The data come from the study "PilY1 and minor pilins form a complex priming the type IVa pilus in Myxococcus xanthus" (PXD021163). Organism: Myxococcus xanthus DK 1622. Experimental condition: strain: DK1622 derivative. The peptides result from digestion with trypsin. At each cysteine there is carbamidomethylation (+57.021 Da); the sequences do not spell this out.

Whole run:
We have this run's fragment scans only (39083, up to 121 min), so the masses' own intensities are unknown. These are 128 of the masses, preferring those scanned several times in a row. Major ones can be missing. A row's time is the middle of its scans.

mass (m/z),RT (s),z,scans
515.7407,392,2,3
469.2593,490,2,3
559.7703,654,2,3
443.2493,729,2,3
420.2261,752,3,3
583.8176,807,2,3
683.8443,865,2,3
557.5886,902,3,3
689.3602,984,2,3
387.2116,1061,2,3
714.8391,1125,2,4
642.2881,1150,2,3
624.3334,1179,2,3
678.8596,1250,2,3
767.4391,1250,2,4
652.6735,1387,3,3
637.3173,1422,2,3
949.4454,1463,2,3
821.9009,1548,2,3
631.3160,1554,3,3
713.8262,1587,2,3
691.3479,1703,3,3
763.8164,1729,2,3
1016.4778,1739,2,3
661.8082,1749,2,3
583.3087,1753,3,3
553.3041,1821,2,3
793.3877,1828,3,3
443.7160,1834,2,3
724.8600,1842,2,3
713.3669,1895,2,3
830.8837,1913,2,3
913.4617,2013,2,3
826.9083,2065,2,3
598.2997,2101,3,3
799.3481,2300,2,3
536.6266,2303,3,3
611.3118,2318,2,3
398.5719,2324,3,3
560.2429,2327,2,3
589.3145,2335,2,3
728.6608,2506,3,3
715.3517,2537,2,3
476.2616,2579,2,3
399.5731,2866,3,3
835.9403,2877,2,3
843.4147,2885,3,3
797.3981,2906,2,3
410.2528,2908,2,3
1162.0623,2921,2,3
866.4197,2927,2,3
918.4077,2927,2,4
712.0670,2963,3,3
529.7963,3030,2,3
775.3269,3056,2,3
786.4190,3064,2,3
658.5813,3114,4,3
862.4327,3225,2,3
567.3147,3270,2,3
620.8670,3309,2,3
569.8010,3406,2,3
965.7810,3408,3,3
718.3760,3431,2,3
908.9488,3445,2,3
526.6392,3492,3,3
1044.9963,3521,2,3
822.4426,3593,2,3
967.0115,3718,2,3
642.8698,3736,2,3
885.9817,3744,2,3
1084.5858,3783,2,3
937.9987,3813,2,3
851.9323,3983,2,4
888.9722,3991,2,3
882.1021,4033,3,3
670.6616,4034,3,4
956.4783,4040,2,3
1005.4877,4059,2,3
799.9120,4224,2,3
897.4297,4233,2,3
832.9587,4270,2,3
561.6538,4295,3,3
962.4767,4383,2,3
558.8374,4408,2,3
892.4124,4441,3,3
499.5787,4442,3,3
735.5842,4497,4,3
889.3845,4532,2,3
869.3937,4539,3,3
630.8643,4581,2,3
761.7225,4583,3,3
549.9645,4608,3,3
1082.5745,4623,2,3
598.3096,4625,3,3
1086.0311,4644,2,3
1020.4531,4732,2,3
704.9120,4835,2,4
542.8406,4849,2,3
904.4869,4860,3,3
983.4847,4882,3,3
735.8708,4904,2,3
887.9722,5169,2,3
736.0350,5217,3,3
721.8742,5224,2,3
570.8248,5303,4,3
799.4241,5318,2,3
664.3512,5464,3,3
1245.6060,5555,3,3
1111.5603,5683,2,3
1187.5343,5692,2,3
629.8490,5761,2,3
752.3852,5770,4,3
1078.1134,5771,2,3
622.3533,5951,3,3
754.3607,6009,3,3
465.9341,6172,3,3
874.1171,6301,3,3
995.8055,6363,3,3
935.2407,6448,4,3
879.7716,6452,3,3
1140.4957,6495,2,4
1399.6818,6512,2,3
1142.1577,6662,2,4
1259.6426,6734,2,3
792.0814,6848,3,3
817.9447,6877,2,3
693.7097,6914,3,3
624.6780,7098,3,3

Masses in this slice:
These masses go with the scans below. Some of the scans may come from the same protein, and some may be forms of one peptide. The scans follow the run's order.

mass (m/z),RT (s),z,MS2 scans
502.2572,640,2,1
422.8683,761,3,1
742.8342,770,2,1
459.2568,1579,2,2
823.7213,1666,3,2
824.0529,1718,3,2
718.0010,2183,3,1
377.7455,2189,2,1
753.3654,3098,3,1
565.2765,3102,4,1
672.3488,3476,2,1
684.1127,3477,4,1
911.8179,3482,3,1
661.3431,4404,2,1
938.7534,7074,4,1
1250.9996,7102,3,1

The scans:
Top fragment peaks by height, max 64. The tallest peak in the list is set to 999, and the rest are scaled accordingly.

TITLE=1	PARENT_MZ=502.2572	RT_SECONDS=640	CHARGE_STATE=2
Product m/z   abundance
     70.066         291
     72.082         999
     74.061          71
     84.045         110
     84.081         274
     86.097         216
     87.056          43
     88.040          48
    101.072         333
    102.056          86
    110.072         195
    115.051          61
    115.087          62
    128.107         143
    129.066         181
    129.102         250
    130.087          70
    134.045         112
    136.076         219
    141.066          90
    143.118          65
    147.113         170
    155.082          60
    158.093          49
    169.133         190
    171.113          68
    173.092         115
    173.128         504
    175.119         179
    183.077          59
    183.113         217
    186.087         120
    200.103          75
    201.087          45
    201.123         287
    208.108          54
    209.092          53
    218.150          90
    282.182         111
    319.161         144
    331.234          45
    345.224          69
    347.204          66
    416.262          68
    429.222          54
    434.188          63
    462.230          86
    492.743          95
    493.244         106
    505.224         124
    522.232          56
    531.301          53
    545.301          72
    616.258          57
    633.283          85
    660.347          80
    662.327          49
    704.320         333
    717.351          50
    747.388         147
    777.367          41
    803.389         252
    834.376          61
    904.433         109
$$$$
Interpreted peaks: 147.11 (y1), 319.16 (y3), 434.19 (y4), 505.22 (y5), 633.28 (y6), 704.32 (y7), 803.39 (y8), 904.43 (y9), 201.12 (b2), 129.10 (y1-H2O), 130.09 (y1-NH3), 616.26 (y6-NH3), 183.11 (b2-H2O), 282.18 (b3-H2O), 173.13 (a2), 143.12 (int. VA-CO), 171.11 (int. VA), 200.10 (int. AQ), 72.08 (imm V), 74.06 (imm T), 84.05 (imm Q-NH3), 84.08 (imm K-NH3), 88.04 (imm D), 101.07 (imm Q)
First choice: VTVAQADGDK (0.99)
Source protein: Isoquinoline 1-oxidoreductase, beta subunit (iorB, Q1D2Y3)

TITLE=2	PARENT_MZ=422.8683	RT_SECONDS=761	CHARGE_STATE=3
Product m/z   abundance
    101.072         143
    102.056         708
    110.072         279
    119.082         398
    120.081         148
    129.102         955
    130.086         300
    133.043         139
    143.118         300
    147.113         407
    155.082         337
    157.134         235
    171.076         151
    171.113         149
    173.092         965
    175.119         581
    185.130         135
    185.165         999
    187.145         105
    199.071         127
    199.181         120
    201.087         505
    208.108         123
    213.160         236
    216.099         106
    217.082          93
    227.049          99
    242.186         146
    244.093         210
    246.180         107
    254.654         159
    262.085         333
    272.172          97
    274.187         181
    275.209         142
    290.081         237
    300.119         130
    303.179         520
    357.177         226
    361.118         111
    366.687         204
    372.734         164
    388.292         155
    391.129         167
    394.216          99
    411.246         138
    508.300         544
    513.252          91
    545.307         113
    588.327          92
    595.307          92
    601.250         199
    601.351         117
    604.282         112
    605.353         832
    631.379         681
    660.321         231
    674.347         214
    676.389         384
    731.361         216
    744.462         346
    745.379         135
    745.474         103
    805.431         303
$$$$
Interpreted peaks: 175.12 (y1), 274.19 (y2), 411.25 (y3), 508.30 (y4), 254.65 (y4++), 605.35 (y5), 303.18 (y5++), 676.39 (y6), 805.43 (y7), 201.09 (b2), 394.22 (y3-NH3), 588.33 (y5-NH3), 173.09 (a2), 361.12 (int. CEA), 391.13 (int. ETC), 102.06 (imm E), 110.07 (imm H), 133.04 (imm C(cam))
First choice: AETCEAPPHVR (0.99)
Source protein: Isoquinoline 1-oxidoreductase, beta subunit (iorB, Q1D2Y3)

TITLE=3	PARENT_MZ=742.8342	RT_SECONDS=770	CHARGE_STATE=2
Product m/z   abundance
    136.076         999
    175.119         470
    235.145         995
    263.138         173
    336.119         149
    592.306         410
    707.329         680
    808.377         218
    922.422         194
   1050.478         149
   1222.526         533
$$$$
Interpreted peaks: 175.12 (y1), 592.31 (y6), 707.33 (y7), 808.38 (y8), 922.42 (y9), 1050.48 (y10), 1222.53 (y12), 263.14 (b2), 235.15 (a2), 336.12 (int. YGD), 136.08 (imm Y)
First choice: VYGDQNTDGSSSVR (0.99)
Source protein: Isoquinoline 1-oxidoreductase, beta subunit (iorB, Q1D2Y3)

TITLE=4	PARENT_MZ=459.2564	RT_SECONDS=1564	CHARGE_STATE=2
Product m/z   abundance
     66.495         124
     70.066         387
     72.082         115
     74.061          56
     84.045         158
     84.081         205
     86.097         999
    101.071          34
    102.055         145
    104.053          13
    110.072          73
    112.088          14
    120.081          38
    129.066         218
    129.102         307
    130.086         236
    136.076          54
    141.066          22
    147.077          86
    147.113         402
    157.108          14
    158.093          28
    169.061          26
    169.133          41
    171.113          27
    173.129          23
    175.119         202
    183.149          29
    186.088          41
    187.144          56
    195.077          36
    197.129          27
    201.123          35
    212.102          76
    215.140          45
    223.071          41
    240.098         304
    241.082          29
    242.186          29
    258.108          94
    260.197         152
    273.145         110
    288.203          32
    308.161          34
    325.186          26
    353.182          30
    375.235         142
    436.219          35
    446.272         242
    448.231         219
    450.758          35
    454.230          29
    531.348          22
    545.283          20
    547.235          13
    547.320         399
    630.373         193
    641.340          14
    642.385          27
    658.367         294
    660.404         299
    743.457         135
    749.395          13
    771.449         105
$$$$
Interpreted peaks: 175.12 (y1), 288.20 (y2), 375.24 (y3), 446.27 (y4), 547.32 (y5), 660.40 (y6), 258.11 (b2), 157.11 (y1-H2O), 158.09 (y1-NH3), 240.10 (b2-H2O), 241.08 (b2-NH3), 353.18 (b3-H2O), 454.23 (b4-H2O), 102.06 (a1), 173.13 (int. SI-CO), 187.14 (int. LT-CO), 197.13 (int. LT-H2O), 201.12 (int. SI), 215.14 (int. LT), 74.06 (imm T), 84.05 (imm E-H2O), 86.10 (imm L/I), 101.07 (imm Q), 112.09 (imm R-NH3)
First choice: EQLTASIR (0.99)
Source protein: Isoquinoline 1-oxidoreductase, beta subunit (iorB, Q1D2Y3)

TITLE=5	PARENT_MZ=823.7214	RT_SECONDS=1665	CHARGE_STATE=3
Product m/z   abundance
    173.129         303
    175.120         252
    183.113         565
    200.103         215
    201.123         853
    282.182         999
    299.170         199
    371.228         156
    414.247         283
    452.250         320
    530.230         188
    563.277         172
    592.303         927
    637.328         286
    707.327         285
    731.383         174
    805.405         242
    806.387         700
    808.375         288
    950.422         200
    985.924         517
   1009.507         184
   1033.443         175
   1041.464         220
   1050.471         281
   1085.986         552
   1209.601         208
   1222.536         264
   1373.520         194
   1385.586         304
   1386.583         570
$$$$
Compared with scan 3, this peptide measures about 984.49 Da heavier. Recurring here: that scan's y1, y6, y7, y8, y10 and y12.
Interpreted peaks: 175.12 (y1), 592.30 (y6), 707.33 (y7), 808.38 (y8), 1050.47 (y10), 1222.54 (y12), 1385.59 (y13), 950.42 (y18++), 985.92 (y19++), 201.12 (b2), 371.23 (b4), 1033.44 (y10-NH3), 1041.46 (y20-NH3++), 183.11 (b2-H2O), 282.18 (b3-H2O), 173.13 (a2), 200.10 (int. AQ), 299.17 (int. VAQ)
First choice: VTVAQADGDKVYGDQNTDGSSSVR (0.90)
Source protein: Isoquinoline 1-oxidoreductase, beta subunit (iorB, Q1D2Y3)

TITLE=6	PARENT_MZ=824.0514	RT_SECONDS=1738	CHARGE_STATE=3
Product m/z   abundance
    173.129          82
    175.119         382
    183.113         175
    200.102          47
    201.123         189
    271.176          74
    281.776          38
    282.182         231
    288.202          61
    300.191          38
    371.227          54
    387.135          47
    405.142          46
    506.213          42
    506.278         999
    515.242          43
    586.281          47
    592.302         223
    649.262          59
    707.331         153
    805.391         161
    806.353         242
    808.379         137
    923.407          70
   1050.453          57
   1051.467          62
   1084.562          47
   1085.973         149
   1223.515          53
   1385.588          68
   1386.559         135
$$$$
Relative to scan 5, the neutral mass is about 0.99 Da heavier. The peaks in common include that scan's b2, b4, y1, y6, y7 and y8. Shifted by that mass: scan 5's y10 to 1051.47, y12 to 1223.52, y13 to 1386.56.
Interpreted peaks: 175.12 (y1), 592.30 (y6), 707.33 (y7), 808.38 (y8), 923.41 (y9), 1051.47 (y10), 1223.52 (y12), 1386.56 (y13), 1050.45 (y20++), 1085.97 (y21++), 201.12 (b2), 300.19 (b3), 371.23 (b4), 1084.56 (b11), 183.11 (b2-H2O), 282.18 (b3-H2O), 173.13 (a2), 200.10 (int. AQ)
First choice: VTVAQADGDKVYGDQN(+0.98)TDGSSSVR (0.90)
Source protein: Isoquinoline 1-oxidoreductase, beta subunit (iorB, Q1D2Y3)

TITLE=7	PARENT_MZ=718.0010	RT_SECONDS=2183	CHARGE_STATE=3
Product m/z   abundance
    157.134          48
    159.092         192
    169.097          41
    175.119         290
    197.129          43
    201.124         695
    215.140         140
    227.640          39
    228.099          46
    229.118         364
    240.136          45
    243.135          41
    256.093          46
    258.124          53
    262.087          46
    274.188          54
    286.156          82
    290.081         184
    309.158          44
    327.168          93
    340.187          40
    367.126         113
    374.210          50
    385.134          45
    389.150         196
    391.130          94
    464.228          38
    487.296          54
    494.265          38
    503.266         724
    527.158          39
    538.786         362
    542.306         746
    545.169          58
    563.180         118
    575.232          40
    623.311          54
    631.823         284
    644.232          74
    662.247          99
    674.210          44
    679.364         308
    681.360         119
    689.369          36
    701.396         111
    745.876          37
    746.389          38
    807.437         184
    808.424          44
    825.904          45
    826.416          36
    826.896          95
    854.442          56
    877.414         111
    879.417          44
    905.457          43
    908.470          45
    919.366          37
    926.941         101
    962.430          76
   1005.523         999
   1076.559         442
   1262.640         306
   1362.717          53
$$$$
Interpreted peaks: 175.12 (y1), 542.31 (y5), 679.36 (y6), 340.19 (y6++), 908.47 (y8), 1005.52 (y9), 503.27 (y9++), 1076.56 (y10), 538.79 (y10++), 1262.64 (y11), 631.82 (y11++), 681.36 (y12++), 745.88 (y13++), 229.12 (b2), 662.25 (b6), 494.27 (y9-H2O++), 623.31 (y11-NH3++), 644.23 (b6-H2O), 201.12 (a2), 169.10 (int. AP), 258.12 (int. WA), 262.09 (int. TC), 286.16 (int. VW), 290.08 (int. CE), 309.16 (int. PTQ-H2O), 327.17 (int. PTQ), 389.15 (int. CEV), 391.13 (int. TCE), 464.23 (int. PTQH), 575.23 (int. CEVW), 159.09 (imm W)
First choice: VEN(+0.98)GTCEVWAPTQHPQAAR (0.95)
Source protein: Isoquinoline 1-oxidoreductase, beta subunit (iorB, Q1D2Y3)

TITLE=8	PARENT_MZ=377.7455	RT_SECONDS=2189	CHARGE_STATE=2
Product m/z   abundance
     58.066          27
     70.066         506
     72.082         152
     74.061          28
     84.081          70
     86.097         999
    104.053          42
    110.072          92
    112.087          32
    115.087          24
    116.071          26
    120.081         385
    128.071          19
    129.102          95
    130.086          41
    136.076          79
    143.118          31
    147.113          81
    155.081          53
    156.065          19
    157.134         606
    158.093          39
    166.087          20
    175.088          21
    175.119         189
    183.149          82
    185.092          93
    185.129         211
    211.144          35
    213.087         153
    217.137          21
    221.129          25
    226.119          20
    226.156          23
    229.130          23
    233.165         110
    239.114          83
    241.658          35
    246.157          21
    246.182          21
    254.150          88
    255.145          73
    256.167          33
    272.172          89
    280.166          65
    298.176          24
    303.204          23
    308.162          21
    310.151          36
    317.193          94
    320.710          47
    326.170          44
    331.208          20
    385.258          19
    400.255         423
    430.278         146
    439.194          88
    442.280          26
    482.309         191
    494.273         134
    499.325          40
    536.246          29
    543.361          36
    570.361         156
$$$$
Interpreted peaks: 147.11 (y1), 246.18 (y2), 303.20 (y3), 400.26 (y4), 499.33 (y5), 570.36 (y6), 185.13 (b2), 256.17 (b3), 129.10 (y1-H2O), 130.09 (y1-NH3), 157.13 (a2), 155.08 (int. PG), 254.15 (int. VPG), 70.07 (imm P), 72.08 (imm V), 84.08 (imm K-NH3), 86.10 (imm L/I)
First choice: ALAVPGVK (0.99)
Source protein: Isoquinoline 1-oxidoreductase, beta subunit (iorB, Q1D2Y3)

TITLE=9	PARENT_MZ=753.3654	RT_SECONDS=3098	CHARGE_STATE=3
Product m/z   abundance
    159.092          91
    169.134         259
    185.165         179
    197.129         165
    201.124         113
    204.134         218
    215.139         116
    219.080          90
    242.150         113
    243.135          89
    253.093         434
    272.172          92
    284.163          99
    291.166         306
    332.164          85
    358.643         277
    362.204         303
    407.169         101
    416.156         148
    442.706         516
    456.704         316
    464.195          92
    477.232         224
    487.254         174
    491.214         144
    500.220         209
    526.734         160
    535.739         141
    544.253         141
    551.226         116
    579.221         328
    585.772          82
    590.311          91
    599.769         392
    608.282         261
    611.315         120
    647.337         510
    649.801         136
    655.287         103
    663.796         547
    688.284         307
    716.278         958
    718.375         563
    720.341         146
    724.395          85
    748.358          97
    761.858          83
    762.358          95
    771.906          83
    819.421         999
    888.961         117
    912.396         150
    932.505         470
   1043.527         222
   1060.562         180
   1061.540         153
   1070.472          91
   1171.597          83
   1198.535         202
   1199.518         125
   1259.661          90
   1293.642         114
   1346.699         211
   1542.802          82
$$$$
Interpreted peaks: 204.13 (y2), 291.17 (y3), 362.20 (y4), 477.23 (y5), 590.31 (y6), 647.34 (y7), 718.38 (y8), 819.42 (y9), 932.51 (y10), 1060.56 (y11), 1259.66 (y13), 1346.70 (y14), 1542.80 (y16), 771.91 (y16++), 253.09 (b2), 416.16 (b3), 579.22 (b4), 716.28 (b5), 358.64 (b5++), 407.17 (b6++), 912.40 (b7), 456.70 (b7++), 500.22 (b8++), 1070.47 (b9), 535.74 (b9++), 1198.54 (b10), 599.77 (b10++), 663.80 (b11++), 720.34 (b12++), 1043.53 (y11-NH3), 1171.60 (y12-NH3), 491.21 (b8-H2O++), 526.73 (b9-H2O++), 655.29 (b11-NH3++), 761.86 (b13-H2O++), 762.36 (b13-NH3++), 551.23 (a4), 688.28 (a5), 169.13 (int. PV-CO), 197.13 (int. PV), 215.14 (int. LT), 242.15 (int. QL), 284.16 (int. PVS), 464.20 (int. YYH), 611.32 (int. PVSAQQ)
First choice: HDYYHPVSAQQLTAGLDASGK (0.99)
Source protein: Isoquinoline 1-oxidoreductase, beta subunit (iorB, Q1D2Y3)

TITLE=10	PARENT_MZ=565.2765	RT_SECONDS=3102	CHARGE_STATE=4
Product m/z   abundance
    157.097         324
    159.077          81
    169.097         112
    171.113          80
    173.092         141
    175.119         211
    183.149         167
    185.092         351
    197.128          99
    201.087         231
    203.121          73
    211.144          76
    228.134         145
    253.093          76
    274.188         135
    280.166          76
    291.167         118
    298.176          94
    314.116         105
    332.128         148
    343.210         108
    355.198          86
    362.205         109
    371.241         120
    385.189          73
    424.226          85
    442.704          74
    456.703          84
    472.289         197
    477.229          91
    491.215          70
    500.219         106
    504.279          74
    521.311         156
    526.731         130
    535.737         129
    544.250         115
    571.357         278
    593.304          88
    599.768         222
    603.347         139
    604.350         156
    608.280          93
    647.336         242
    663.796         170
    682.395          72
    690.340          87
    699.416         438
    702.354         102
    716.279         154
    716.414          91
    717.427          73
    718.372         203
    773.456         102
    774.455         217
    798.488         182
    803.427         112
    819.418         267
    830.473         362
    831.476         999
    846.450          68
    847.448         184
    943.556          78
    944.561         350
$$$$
The same neutral mass as scan 9, at another charge and at about the same time. Recurring here: that scan's b10++, b11++, y3, y4, y5, y7, y8 and y9.
Interpreted peaks: 291.17 (y3), 362.21 (y4), 477.23 (y5), 647.34 (y7), 718.37 (y8), 819.42 (y9), 253.09 (b2), 716.28 (b5), 456.70 (b7++), 500.22 (b8++), 535.74 (b9++), 599.77 (b10++), 663.80 (b11++), 173.09 (y4-NH3++), 491.22 (b8-H2O++), 526.73 (b9-H2O++)
First choice: HDYYHPVSAQQLTAGLDASGK (0.99)
Source protein: Isoquinoline 1-oxidoreductase, beta subunit (iorB, Q1D2Y3)
Probably co-isolated: SPIGGIVTEVR (2+, m/z 564.33): 175.12 (y1), 185.09 (b2), 274.19 (y2), 298.18 (b3), 355.20 (b4), 504.28 (y4), 603.35 (y5), 773.46 (y7), 830.47 (y8), 943.56 (y9)

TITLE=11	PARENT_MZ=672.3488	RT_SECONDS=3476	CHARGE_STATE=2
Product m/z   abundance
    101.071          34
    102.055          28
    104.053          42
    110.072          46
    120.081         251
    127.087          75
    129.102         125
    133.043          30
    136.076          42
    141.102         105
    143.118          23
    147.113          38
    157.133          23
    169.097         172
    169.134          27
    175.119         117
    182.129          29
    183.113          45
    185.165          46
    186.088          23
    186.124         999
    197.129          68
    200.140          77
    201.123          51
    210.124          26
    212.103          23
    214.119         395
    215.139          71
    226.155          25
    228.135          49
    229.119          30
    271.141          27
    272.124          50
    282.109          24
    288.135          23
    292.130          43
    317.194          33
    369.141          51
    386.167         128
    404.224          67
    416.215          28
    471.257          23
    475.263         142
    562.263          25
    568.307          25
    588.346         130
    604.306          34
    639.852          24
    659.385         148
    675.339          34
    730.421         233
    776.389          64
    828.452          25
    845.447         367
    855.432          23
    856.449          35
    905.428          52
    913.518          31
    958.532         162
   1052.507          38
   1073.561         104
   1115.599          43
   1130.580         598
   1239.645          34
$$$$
Interpreted peaks: 175.12 (y1), 317.19 (y3), 404.22 (y4), 475.26 (y5), 588.35 (y6), 659.39 (y7), 730.42 (y8), 845.45 (y9), 958.53 (y10), 1073.56 (y11), 1130.58 (y12), 214.12 (b2), 271.14 (b3), 386.17 (b4), 471.26 (y10-NH3++), 369.14 (b4-NH3), 186.12 (a2), 201.12 (int. DI-CO), 229.12 (int. DI), 272.12 (int. VGD)
First choice: NVGDIDAALASAAR (0.99)
Source protein: Isoquinoline 1-oxidoreductase, beta subunit (iorB, Q1D2Y3)

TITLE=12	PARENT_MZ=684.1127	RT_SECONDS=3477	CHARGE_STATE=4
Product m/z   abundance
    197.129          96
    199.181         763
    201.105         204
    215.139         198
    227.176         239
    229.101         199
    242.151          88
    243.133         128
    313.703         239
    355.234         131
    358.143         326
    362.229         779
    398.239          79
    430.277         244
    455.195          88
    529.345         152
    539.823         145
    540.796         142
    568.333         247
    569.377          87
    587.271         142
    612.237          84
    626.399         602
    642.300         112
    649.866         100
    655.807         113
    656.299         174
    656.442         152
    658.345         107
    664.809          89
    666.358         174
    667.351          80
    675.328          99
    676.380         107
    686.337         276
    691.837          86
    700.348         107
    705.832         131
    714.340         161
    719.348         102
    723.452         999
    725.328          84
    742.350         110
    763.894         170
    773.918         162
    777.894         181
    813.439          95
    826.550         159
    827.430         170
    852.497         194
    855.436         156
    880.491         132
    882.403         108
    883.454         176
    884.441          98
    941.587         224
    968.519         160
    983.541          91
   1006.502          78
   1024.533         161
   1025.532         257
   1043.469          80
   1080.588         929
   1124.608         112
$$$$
Interpreted peaks: 430.28 (y4), 529.35 (y5), 626.40 (y6), 313.70 (y6++), 723.45 (y7), 362.23 (y7++), 852.50 (y8), 983.54 (y9), 1080.59 (y10), 540.80 (y10++), 883.45 (y16++), 227.18 (b2), 355.23 (b3), 855.44 (b7), 968.52 (b8), 777.89 (b13++), 827.43 (b14++), 199.18 (a2), 197.13 (int. VP), 201.11 (int. PM-CO), 229.10 (int. PM), 242.15 (int. IQ), 358.14 (int. PME), 455.20 (int. PMEP), 587.27 (int. PHQSH), 686.34 (int. PHQSHV)
First choice: IIQAEYHIPHQSHVPMEPPVALAR (0.99)
Source protein: Isoquinoline 1-oxidoreductase, beta subunit (iorB, Q1D2Y3)

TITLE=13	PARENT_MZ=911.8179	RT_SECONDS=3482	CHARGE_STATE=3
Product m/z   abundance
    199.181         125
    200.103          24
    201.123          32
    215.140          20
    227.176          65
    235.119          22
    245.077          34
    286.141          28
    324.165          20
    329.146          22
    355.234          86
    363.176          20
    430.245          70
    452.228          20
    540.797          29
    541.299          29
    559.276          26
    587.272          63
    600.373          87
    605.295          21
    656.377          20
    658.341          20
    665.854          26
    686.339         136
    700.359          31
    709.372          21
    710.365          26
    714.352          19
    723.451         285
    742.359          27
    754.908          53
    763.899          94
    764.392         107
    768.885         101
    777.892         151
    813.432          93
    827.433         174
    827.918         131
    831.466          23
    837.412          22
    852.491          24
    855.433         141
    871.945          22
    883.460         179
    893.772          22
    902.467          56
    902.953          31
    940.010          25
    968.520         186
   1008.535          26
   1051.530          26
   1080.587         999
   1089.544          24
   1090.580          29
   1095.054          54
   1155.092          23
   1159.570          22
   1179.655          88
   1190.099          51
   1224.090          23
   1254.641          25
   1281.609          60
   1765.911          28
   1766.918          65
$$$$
Same neutral mass as scan 12, at another charge and at about the same time. The peaks in common include scan 12's b8, b13++, b14++, y7, y8, y10, y10++ and y16++.
Interpreted peaks: 723.45 (y7), 852.49 (y8), 1080.59 (y10), 540.80 (y10++), 1179.66 (y11), 1765.91 (y16), 883.46 (y16++), 940.01 (y17++), 1008.54 (y18++), 1190.10 (y21++), 227.18 (b2), 355.23 (b3), 855.43 (b7), 968.52 (b8), 665.85 (b11++), 709.37 (b12++), 777.89 (b13++), 827.43 (b14++), 700.36 (b6-H2O), 837.41 (b7-H2O), 768.89 (b13-H2O++), 199.18 (a2), 200.10 (int. QA), 235.12 (int. PH), 324.17 (int. SHV), 329.15 (int. QAE), 363.18 (int. PHQ), 452.23 (int. QSHV), 587.27 (int. PHQSH), 686.34 (int. PHQSHV), 541.30 (y10++ iso1)
First choice: IIQAEYHIPHQSHVPMEPPVALAR (0.90)
Source protein: Isoquinoline 1-oxidoreductase, beta subunit (iorB, Q1D2Y3)

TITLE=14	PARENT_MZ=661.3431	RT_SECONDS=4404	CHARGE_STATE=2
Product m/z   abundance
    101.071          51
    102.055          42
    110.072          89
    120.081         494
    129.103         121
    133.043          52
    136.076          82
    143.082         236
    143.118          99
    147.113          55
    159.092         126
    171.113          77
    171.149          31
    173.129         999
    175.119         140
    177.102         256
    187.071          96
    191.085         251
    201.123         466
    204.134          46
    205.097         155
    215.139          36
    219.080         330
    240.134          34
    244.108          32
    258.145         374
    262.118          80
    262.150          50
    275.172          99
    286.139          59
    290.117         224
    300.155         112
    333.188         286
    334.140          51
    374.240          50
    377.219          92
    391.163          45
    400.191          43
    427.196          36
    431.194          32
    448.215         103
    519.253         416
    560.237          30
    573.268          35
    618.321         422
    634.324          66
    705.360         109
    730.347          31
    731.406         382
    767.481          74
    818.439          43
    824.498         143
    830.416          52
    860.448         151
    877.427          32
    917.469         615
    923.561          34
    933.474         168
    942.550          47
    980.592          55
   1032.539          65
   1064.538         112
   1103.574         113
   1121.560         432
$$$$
Interpreted peaks: 175.12 (y1), 262.15 (y2), 333.19 (y3), 448.22 (y4), 519.25 (y5), 618.32 (y6), 731.41 (y7), 860.45 (y8), 917.47 (y9), 1064.54 (y10), 1121.56 (y11), 201.12 (b2), 258.15 (b3), 240.13 (b3-H2O), 573.27 (b6-H2O), 173.13 (a2), 143.12 (int. LG-CO), 171.11 (int. LG), 177.10 (int. GF-CO), 187.07 (int. GE), 205.10 (int. GF), 262.12 (int. GFG), 286.14 (int. VAD), 300.16 (int. GEL), 334.14 (int. FGE), 391.16 (int. GFGE), 102.06 (imm E), 120.08 (imm F)
First choice: SLGFGELVADASR (0.99)
Source protein: Isoquinoline 1-oxidoreductase, beta subunit (iorB, Q1D2Y3)
Probably co-isolated: SMAVDLAMEVAGK (2+, m/z 661.33): 147.11 (y1), 204.13 (y2), 219.08 (b2), 275.17 (y3), 290.12 (b3), 374.24 (y4), 634.32 (y6), 705.36 (y7), 818.44 (y8), 933.47 (y9), 1032.54 (y10), 1103.57 (y11)

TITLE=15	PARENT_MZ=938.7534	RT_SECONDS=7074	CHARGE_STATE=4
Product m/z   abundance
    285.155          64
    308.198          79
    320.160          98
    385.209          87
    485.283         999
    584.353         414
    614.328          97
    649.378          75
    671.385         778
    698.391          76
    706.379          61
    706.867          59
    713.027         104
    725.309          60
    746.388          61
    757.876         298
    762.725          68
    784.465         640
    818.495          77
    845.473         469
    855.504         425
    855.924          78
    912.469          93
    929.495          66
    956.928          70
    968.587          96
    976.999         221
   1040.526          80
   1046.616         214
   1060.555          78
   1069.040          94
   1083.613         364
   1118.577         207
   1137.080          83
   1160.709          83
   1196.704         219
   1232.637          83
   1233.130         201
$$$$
Interpreted peaks: 485.28 (y4), 584.35 (y5), 671.39 (y6), 784.47 (y7), 855.50 (y8), 968.59 (y9), 1083.61 (y10), 1196.70 (y11), 320.16 (b3), 698.39 (b7), 285.16 (int. QGV), 308.20 (int. PPI), 385.21 (int. GVLD)
First choice: TAFPPIASTFGQATRPSPSDLQQGVLDLALSVPNVR selected as M+1 (0.90)
Source protein: Isoquinoline 1-oxidoreductase, beta subunit (iorB, Q1D2Y3)

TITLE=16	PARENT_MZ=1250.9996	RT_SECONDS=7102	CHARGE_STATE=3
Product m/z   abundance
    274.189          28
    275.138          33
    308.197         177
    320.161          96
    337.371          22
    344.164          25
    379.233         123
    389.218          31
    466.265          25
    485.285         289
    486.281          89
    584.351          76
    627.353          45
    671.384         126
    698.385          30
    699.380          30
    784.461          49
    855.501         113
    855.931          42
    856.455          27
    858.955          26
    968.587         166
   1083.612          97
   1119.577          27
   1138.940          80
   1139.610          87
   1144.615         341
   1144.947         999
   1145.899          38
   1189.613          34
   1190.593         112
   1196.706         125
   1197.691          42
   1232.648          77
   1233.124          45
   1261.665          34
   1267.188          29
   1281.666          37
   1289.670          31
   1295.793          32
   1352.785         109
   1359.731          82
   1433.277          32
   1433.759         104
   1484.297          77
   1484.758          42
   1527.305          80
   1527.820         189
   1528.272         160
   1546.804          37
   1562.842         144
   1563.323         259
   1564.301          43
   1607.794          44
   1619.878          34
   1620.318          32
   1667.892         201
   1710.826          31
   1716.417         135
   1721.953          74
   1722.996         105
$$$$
Interpreted peaks: 274.19 (y2), 485.29 (y4), 584.35 (y5), 671.38 (y6), 784.46 (y7), 855.50 (y8), 968.59 (y9), 1083.61 (y10), 1196.71 (y11), 1295.79 (y12), 1352.79 (y13), 1267.19 (y24++), 1359.73 (y26++), 1433.28 (y27++), 1527.31 (y29++), 1562.84 (y30++), 1667.89 (y32++), 1716.42 (y33++), 1144.62 (y33+++), 320.16 (b3), 627.35 (b6), 698.39 (b7), 1289.67 (b13), 1546.80 (b15), 1261.67 (a13), 308.20 (int. PPI), 379.23 (int. PPIA), 466.27 (int. PPIAS), 1144.95 (y33+++ iso1)
First choice: TAFPPIASTFGQATRPSPSDLQQGVLDLALSVPNVR (0.99)
Source protein: Isoquinoline 1-oxidoreductase, beta subunit (iorB, Q1D2Y3)

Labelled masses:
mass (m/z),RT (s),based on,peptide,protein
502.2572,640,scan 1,VTVAQADGDK,iorB
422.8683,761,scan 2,AETCEAPPHVR,iorB
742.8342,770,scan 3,VYGDQNTDGSSSVR,iorB
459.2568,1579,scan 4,EQLTASIR,iorB
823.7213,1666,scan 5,VTVAQADGDKVYGDQNTDGSSSVR,iorB
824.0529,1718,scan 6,VTVAQADGDKVYGDQN(+0.98)TDGSSSVR,iorB
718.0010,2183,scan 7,VEN(+0.98)GTCEVWAPTQHPQAAR,iorB
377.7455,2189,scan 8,ALAVPGVK,iorB
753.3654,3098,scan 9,HDYYHPVSAQQLTAGLDASGK,iorB
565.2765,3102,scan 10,HDYYHPVSAQQLTAGLDASGK,iorB
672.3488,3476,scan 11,NVGDIDAALASAAR,iorB
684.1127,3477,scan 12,IIQAEYHIPHQSHVPMEPPVALAR,iorB
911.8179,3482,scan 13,IIQAEYHIPHQSHVPMEPPVALAR,iorB
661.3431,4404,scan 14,SLGFGELVADASR,iorB
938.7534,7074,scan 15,TAFPPIASTFGQATRPSPSDLQQGVLDLALSVPNVR selected as M+1,iorB
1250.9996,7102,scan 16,TAFPPIASTFGQATRPSPSDLQQGVLDLALSVPNVR,iorB

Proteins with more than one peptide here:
- Scans 1, 2, 3, 4, 5, 6, 7, 8, 9, 10, 11, 12, 13, 14, 15 and 16: 12 peptides of Isoquinoline 1-oxidoreductase, beta subunit (iorB, Q1D2Y3). These scans cover residues 95-118, 165-177, 248-255, 311-318, 326-382, 442-462 and 470-516 of its 753 residues.